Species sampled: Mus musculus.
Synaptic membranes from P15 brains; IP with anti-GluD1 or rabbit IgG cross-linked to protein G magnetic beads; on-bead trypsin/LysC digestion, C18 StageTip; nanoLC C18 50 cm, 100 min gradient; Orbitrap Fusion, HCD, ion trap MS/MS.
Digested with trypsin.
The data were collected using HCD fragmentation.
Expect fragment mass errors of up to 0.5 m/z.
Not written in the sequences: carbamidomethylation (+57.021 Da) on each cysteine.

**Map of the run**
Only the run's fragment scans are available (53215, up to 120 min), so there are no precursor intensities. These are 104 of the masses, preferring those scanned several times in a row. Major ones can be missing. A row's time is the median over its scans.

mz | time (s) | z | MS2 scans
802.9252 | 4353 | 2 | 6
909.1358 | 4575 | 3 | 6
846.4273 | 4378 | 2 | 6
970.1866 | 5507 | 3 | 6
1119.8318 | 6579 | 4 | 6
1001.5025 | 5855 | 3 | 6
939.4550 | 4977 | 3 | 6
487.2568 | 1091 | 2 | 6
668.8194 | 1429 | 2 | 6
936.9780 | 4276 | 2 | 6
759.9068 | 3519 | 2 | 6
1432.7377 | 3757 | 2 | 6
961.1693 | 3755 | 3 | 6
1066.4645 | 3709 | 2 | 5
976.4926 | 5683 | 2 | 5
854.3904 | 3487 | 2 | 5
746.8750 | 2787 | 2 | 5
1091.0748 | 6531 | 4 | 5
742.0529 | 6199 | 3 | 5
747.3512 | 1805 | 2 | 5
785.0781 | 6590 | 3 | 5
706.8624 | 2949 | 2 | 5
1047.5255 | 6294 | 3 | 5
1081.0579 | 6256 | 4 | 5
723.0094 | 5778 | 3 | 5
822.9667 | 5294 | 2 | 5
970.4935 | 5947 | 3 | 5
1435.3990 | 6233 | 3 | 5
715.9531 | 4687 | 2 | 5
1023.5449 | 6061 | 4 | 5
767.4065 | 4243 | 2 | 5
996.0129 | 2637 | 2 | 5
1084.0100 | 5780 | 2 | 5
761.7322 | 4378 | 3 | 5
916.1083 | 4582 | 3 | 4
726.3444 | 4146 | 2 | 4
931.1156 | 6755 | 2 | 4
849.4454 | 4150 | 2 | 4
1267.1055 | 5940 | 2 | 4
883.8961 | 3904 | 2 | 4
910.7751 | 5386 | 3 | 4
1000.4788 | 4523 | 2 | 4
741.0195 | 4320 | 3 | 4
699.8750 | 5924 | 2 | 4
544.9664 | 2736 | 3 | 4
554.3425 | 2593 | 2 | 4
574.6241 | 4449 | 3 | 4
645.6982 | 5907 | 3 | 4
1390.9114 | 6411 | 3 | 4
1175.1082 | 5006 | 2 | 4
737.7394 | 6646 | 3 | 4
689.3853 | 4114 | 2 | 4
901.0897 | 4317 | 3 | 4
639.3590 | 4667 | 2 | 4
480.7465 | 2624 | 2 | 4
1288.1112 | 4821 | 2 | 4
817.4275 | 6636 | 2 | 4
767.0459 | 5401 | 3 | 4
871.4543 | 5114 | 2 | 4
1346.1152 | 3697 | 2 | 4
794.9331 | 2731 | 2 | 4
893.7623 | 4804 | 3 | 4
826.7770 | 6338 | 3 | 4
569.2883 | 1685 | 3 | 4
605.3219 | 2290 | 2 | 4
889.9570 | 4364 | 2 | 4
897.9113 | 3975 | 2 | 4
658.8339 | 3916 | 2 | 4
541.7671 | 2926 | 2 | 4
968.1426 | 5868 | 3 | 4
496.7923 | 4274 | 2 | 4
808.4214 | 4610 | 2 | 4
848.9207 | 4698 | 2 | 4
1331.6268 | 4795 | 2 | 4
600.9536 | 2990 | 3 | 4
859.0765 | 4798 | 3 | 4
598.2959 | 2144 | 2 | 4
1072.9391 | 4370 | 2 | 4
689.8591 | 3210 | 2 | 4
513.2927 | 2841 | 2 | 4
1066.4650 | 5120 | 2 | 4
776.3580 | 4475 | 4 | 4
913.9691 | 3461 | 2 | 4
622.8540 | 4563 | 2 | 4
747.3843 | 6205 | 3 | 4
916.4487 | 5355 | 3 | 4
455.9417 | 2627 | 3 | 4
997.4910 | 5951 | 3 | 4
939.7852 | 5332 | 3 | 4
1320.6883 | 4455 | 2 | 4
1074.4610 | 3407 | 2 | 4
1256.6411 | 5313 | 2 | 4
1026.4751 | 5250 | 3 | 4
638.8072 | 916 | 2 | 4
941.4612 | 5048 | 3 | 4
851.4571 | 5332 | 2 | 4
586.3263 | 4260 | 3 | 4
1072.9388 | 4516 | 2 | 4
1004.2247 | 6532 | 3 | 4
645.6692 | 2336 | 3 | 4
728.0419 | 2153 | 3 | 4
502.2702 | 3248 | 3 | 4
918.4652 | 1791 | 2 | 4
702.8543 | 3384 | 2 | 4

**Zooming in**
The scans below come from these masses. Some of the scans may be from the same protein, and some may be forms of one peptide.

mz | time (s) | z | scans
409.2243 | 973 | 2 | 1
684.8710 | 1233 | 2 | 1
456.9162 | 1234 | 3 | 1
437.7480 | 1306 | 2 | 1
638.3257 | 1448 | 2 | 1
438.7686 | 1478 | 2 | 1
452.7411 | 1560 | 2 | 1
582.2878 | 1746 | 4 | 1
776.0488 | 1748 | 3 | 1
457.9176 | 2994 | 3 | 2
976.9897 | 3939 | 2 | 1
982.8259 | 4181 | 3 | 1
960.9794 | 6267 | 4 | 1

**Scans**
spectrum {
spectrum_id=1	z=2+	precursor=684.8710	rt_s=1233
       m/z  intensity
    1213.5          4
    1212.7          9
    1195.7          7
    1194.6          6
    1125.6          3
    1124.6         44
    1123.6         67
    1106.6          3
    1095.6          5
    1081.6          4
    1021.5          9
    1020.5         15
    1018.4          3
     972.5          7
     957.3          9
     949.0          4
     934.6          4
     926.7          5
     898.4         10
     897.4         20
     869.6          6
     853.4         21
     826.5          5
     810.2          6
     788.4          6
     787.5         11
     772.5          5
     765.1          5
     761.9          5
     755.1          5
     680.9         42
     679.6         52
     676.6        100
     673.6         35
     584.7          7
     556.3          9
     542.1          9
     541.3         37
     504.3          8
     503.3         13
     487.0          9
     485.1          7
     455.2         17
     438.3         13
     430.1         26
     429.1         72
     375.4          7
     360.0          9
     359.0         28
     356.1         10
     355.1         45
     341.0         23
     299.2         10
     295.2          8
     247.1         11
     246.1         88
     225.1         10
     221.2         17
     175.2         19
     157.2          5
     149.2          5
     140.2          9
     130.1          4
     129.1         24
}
Proposed peptide: RAGLQASAAAPEAR
Estimated confidence: confident
Runners-up: none close
Fragment matches:
129.1,a(1)
157.2,y(1)-H2O
175.2,y(1)
246.1,y(2)
375.4,y(3)
455.2,y(4)-NH3
772.5,y(8)
897.4,b(10)
898.4,b(10) isotope
1095.6,a(12)
1106.6,b(12)-NH3
1123.6,b(12)
1124.6,b(12) isotope
1195.7,y(13)-NH3
1212.7,y(13)
1213.5,y(13) isotope

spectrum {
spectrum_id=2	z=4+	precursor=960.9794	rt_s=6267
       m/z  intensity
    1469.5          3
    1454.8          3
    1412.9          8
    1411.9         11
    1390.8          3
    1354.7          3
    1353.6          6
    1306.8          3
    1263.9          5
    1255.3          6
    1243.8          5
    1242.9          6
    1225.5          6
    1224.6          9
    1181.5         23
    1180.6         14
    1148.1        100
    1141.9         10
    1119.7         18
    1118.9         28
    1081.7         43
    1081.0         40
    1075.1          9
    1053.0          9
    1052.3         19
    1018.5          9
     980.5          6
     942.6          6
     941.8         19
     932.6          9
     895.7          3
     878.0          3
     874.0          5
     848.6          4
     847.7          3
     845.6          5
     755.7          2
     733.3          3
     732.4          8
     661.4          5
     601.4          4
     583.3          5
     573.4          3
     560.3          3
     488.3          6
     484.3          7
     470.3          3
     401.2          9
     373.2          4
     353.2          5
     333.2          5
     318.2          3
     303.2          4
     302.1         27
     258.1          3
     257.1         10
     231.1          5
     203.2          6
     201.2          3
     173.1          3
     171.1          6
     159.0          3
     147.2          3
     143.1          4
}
Proposed peptide: GLMVSLSTDDPLQFHFTKEPLMEEYSIATQVWK
Estimated confidence: confident
Runners-up: none close
Fragment matches:
143.1,a(2)
147.2,y(1)
159.0,immonium W
171.1,b(2)
302.1,b(3)
333.2,y(2)
373.2,a(4)
401.2,b(4)
470.3,b(5)-H2O
488.3,b(5)
560.3,y(4)
573.4,a(6)
583.3,b(6)-H2O
601.4,b(6)
661.4,y(5)
732.4,y(6)
733.3,y(6) isotope
845.6,y(7)
932.6,y(8)
941.8,y(23)^3
1052.3,y(26)^3
1075.1,y(27)-H2O^3
1081.0,y(27)^3
1118.9,y(28)^3
1141.9,y(29)-H2O^3 or y(29)-NH3^3
1180.6,y(30)^3
1224.6,y(10)
1225.5,y(10) isotope
1242.9,y(20)^2
1306.8,y(21)^2
1353.6,y(11)
1354.7,y(11) isotope
1411.9,y(23)^2
1469.5,y(24)^2

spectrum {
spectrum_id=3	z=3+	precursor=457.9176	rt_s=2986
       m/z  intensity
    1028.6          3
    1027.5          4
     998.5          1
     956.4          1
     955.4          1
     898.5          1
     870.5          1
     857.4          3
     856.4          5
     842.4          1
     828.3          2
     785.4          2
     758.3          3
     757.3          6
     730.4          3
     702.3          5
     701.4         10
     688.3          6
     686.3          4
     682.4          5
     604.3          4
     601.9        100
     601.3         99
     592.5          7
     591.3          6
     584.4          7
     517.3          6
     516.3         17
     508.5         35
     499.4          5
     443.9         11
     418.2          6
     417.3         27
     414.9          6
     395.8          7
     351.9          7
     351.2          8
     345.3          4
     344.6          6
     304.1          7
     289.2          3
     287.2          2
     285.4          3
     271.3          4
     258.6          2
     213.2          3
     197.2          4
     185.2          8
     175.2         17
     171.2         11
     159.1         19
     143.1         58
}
Proposed peptide: GLWERDVVLER
Estimated confidence: confident
Runners-up: none close
Fragment matches:
143.1,a(2)
159.1,immonium W
171.2,b(2)
175.2,y(1)
287.2,y(2)-NH3
304.1,y(2)
417.3,y(3)
418.2,y(3) isotope
443.9,y(7)^2
508.5,y(8)^2
516.3,y(4)
517.3,y(4) isotope
601.3,y(9)^2
730.4,y(6)
757.3,b(6)
758.3,b(6) isotope
856.4,b(7)
857.4,b(7) isotope
955.4,b(8)

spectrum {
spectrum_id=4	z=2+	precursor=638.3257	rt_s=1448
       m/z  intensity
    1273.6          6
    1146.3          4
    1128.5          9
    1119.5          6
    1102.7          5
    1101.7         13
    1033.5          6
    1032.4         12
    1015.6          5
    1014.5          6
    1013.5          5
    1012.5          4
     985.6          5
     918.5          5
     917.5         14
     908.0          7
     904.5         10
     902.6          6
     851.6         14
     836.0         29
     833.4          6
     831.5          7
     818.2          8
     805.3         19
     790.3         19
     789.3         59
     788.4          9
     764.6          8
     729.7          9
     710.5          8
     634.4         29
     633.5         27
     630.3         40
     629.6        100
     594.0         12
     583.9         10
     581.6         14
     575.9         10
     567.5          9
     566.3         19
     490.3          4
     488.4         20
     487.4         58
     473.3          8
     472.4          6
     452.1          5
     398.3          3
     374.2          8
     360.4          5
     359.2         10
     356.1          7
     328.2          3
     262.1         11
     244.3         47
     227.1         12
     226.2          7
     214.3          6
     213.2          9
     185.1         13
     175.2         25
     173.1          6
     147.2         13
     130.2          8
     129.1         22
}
Proposed peptide: SRDEWDKLAR
Estimated confidence: confident
Runners-up: none close
Fragment matches:
175.2,y(1)
226.2,b(2)-H2O
227.1,b(2)-NH3
244.3,b(2)
359.2,b(3) or y(3)
487.4,y(4)
629.6,parent-H2O^2
788.4,y(6)
789.3,b(6)
790.3,b(6) isotope
917.5,b(7) or y(7)
1012.5,b(8)-H2O
1013.5,b(8)-NH3
1014.5,y(8)-H2O
1032.4,y(8)
1033.5,y(8) isotope
1101.7,b(9)
1102.7,b(9) isotope

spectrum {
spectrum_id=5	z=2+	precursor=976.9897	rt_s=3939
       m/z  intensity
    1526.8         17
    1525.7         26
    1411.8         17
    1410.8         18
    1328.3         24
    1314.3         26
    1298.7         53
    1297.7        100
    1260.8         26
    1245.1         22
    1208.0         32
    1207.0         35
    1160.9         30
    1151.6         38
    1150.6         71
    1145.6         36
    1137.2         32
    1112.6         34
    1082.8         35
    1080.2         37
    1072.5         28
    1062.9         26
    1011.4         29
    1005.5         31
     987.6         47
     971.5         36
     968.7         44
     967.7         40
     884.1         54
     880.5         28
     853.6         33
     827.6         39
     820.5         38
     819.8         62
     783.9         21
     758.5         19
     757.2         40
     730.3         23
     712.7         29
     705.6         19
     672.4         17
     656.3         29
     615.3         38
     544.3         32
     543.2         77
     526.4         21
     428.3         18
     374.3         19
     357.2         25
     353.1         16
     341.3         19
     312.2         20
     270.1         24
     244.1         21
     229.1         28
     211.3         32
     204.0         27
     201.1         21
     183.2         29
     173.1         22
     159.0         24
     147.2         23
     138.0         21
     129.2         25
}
Proposed peptide: ADIQDIFYQEDQIRAK
Estimated confidence: confident
Runners-up: none close
Fragment matches:
147.2,y(1)
159.0,a(2)
201.1,y(2)-NH3
357.2,y(3)-NH3
374.3,y(3)
428.3,b(4)
543.2,b(5)
544.3,b(5) isotope
615.3,y(5)
656.3,b(6)
730.3,y(6)
827.6,y(13)^2
884.1,y(14)^2
967.7,parent-H2O^2
987.6,y(8)
1150.6,y(9)
1151.6,y(9) isotope
1297.7,y(10)
1298.7,y(10) isotope
1410.8,y(11)
1411.8,y(11) isotope
1525.7,y(12)
1526.8,y(12) isotope

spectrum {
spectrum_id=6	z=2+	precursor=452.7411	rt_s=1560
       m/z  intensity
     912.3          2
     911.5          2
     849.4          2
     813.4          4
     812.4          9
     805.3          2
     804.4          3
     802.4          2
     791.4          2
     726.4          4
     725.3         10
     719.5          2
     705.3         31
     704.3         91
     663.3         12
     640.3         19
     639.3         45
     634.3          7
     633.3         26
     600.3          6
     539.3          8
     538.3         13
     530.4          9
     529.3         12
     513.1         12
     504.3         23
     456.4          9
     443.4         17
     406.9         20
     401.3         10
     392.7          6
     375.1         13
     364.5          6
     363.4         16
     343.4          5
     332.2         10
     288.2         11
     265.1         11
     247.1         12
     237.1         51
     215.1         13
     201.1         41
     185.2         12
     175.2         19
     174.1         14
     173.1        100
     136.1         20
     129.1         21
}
Proposed peptide: SLAESELR
Estimated confidence: likely
Runners-up: none close
Fragment matches:
173.1,a(2)
175.2,y(1)
201.1,b(2)
288.2,y(2)
401.3,b(4)
504.3,y(4)
600.3,b(6)-NH3
633.3,y(5)
634.3,y(5) isotope
704.3,y(6)
705.3,y(6) isotope

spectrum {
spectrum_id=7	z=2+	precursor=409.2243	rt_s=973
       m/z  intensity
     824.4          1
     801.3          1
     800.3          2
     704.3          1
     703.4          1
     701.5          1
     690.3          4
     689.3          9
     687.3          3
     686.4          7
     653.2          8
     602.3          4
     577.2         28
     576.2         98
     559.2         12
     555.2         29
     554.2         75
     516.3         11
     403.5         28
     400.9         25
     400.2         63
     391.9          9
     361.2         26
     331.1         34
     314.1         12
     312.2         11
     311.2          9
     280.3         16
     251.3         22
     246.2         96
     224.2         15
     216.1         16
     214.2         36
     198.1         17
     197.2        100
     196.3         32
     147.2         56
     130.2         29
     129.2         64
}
Proposed peptide: QISQDVK
Estimated confidence: confident
Runners-up: none close
Fragment matches:
129.2,y(1)-H2O
147.2,y(1)
214.2,a(2)
224.2,b(2)-H2O
246.2,y(2)
311.2,b(3)-H2O
312.2,b(3)-NH3
361.2,y(3)
400.2,parent-H2O^2
554.2,b(5)-H2O
555.2,b(5)-H2O isotope
559.2,y(5)-NH3
576.2,y(5)
577.2,y(5) isotope
653.2,b(6)-H2O
689.3,y(6)
690.3,y(6) isotope

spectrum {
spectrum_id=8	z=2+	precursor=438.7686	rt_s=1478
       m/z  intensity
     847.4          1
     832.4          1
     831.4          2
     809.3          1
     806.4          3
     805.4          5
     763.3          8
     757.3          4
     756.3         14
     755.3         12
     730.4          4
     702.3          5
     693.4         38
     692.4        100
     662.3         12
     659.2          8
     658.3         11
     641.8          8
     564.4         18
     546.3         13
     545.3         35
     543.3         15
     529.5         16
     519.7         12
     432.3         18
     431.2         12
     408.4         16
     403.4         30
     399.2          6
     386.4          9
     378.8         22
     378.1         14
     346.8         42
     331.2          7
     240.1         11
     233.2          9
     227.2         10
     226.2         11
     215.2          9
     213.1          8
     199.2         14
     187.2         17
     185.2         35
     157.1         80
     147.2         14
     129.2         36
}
Proposed peptide: ALFIREK
Estimated confidence: probable
Runners-up: none close
Fragment matches:
129.2,y(1)-H2O
147.2,y(1)
157.1,a(2)
185.2,b(2)
346.8,y(5)^2
403.4,y(6)^2
432.3,y(3)
545.3,y(4)
546.3,y(4) isotope
692.4,y(5)
693.4,y(5) isotope
702.3,a(6)
730.4,b(6)
805.4,y(6)
806.4,y(6) isotope

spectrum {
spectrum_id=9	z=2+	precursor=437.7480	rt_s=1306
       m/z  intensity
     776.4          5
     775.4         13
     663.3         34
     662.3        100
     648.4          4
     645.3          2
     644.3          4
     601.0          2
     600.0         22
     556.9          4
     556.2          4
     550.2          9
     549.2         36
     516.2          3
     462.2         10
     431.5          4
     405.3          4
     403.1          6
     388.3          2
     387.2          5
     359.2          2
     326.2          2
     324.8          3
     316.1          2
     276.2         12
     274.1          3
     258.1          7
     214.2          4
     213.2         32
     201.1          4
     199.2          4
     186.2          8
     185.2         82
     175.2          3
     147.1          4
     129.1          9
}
Proposed peptide: VIISGEEK
Estimated confidence: confident
Runners-up: none close
Fragment matches:
129.1,y(1)-H2O
147.1,y(1)
185.2,a(2)
213.2,b(2)
258.1,y(2)-H2O
276.2,y(2)
326.2,b(3)
387.2,y(3)-H2O
405.3,y(3)
462.2,y(4)
549.2,y(5)
550.2,y(5) isotope
644.3,y(6)-H2O
662.3,y(6)
663.3,y(6) isotope
775.4,y(7)
776.4,y(7) isotope

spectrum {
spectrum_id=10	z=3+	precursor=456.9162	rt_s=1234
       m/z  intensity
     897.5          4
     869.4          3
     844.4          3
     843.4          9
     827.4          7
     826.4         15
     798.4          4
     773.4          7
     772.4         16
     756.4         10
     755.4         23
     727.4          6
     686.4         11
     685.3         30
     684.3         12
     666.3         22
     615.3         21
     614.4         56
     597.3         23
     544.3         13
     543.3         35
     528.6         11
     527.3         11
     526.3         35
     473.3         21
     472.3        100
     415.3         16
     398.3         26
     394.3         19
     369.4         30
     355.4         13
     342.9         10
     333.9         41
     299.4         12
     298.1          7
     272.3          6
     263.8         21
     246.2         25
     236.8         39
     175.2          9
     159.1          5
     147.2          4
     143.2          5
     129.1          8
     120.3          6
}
Same neutral mass as scan 1, at another charge and at about the same time. Recurring here: that scan's b(10), y(1), y(2) and y(8).
Proposed peptide: RAGLQASAAAPEAR
Estimated confidence: confident
Runners-up: none close
Fragment matches:
129.1,a(1)
143.2,b(3)^2
175.2,y(1)
236.8,y(4)^2
246.2,y(2)
263.8,b(5)^2
272.3,y(5)^2
299.4,b(6)^2
333.9,b(7)-H2O^2
342.9,b(7)^2
369.4,b(8)-H2O^2
398.3,b(4)
472.3,y(4)
473.3,y(4) isotope
526.3,b(5)
527.3,b(5) isotope
543.3,y(5)
544.3,y(5) isotope
597.3,b(6)
614.4,y(6)
615.3,y(6) isotope
666.3,b(7)-H2O
684.3,b(7)
685.3,y(7)
686.4,y(7) isotope
755.4,b(8)
756.4,b(8) isotope
772.4,y(8)
773.4,y(8) isotope
826.4,b(9)
827.4,b(9) isotope
843.4,y(9)
844.4,y(9) isotope
897.5,b(10)

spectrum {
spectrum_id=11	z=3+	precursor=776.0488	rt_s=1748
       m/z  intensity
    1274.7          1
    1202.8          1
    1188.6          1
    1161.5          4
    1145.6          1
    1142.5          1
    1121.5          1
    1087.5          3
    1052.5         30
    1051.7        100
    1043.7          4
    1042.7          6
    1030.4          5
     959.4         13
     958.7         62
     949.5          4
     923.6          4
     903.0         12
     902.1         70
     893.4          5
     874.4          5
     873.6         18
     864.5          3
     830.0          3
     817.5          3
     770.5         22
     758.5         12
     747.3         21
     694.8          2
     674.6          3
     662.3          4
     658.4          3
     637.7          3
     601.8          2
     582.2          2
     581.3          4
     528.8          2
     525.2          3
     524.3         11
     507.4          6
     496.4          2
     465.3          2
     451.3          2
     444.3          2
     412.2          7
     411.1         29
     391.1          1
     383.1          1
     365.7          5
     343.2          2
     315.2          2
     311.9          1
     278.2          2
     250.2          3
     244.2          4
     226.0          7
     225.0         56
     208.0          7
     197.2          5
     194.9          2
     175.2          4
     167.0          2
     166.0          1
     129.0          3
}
Proposed peptide: SHWLGPNYTKEGPEGNDIRR
Estimated confidence: confident
Runners-up: none close
Fragment matches:
175.2,y(1)
197.2,a(2)
225.0,b(2)
365.7,y(6)^2
411.1,b(3)
412.2,b(3) isotope
444.3,y(3)
507.4,y(9)^2
524.3,b(4)
525.2,b(4) isotope
581.3,b(5)
582.2,b(5) isotope
601.8,y(16)^3
747.3,y(19)^3
864.5,y(15)-H2O^2
873.6,y(15)^2
902.1,y(16)^2
949.5,y(17)-H2O^2
958.7,y(17)^2
1051.7,y(18)^2
1142.5,y(10)

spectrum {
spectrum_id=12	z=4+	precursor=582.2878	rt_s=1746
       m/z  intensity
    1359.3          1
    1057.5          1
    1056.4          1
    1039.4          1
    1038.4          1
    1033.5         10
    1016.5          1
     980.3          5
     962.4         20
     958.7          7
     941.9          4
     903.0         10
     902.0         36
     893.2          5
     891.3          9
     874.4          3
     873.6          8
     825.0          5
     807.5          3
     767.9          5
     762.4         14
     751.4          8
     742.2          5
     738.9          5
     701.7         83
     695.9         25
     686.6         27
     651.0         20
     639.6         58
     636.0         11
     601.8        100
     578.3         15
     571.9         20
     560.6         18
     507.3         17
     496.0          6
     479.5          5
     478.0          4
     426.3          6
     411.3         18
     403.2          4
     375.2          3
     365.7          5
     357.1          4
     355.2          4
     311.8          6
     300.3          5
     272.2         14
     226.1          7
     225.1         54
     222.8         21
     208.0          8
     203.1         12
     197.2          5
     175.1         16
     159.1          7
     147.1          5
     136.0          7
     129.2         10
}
The same neutral mass as scan 11, at another charge and at about the same time. Recurring here: scan 11's b(2), b(3), y(1), y(6)^2, y(15)^2, y(16)^2, y(16)^3 and y(17)^2.
Proposed peptide: SHWLGPNYTKEGPEGNDIRR
Estimated confidence: confident
Runners-up: none close
Fragment matches:
136.0,immonium Y
159.1,immonium W
175.1,y(1)
222.8,y(3)^2
225.1,b(2)
365.7,y(6)^2
411.3,b(3)
426.3,y(3)-H2O
571.9,y(10)^2
601.8,y(16)^3
636.0,y(11)^2
639.6,y(17)^3
686.6,y(12)^2
701.7,y(18)^3
767.9,y(13)^2
825.0,y(14)^2
873.6,y(15)^2
902.0,y(16)^2
941.9,b(17)^2
958.7,y(17)^2
1056.4,b(9)

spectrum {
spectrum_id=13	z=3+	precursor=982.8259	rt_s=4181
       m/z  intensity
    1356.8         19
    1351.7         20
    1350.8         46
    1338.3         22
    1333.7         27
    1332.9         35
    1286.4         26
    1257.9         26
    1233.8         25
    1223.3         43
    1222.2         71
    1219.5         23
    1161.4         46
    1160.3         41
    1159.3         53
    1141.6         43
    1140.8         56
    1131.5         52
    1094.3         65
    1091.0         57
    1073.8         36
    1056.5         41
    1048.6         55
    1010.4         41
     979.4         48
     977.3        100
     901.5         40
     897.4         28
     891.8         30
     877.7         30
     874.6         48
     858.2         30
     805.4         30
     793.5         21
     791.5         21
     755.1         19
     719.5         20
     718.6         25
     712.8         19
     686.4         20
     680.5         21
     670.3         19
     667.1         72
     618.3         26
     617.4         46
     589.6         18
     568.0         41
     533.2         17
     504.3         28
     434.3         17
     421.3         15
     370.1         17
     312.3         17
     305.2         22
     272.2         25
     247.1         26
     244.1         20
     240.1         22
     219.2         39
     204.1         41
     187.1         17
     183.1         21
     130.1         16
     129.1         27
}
Proposed peptide: FVEKYTELQNLGETDEEKLFVETGK
Estimated confidence: confident
Runners-up: none close
Fragment matches:
129.1,y(1)-H2O
187.1,y(2)-NH3
204.1,y(2)
219.2,a(2)
247.1,b(2)
305.2,y(3)
434.3,y(4)
504.3,b(4)
533.2,y(5)
667.1,b(5)
680.5,y(6)
791.5,y(14)^2
793.5,y(7)
805.4,b(20)^3
897.4,b(7)
1010.4,b(8)
1140.8,y(20)^2
1222.2,y(21)^2
1286.4,y(22)^2
1350.8,y(23)^2

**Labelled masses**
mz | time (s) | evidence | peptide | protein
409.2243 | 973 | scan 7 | QISQDVK | Ampd2
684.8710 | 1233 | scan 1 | RAGLQASAAAPEAR | Ampd2
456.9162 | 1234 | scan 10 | RAGLQASAAAPEAR | Ampd2
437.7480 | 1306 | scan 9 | VIISGEEK | Ampd2
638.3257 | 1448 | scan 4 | SRDEWDKLAR | Ampd2
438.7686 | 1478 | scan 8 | ALFIREK | Ampd2
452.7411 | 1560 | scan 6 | SLAESELR (uncertain) | Ampd2, if the peptide is right
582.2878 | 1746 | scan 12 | SHWLGPNYTKEGPEGNDIRR | Ampd2
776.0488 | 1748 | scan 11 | SHWLGPNYTKEGPEGNDIRR | Ampd2
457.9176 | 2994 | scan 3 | GLWERDVVLER | Ampd2
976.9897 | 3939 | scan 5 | ADIQDIFYQEDQIRAK | Mrps23
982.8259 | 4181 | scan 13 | FVEKYTELQNLGETDEEKLFVETGK | Mrps23
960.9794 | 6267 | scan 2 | GLMVSLSTDDPLQFHFTKEPLMEEYSIATQVWK | Ampd2

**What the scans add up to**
- Scans 1, 2, 3, 4, 7, 8, 9, 10, 11 and 12: 8 peptides of AMP deaminase 2 (Ampd2, Q9DBT5). These scans cover residues 19-32, 111-117, 153-163, 168-175, 193-199, 493-502, 702-734 and 759-778 of its 824 residues. Scan 6 may belong here too.
- Scans 5 and 13: 2 peptides of Small ribosomal subunit protein mS23 (Mrps23, Q8VE22). These scans cover residues 58-73 and 99-123 of its 177 residues.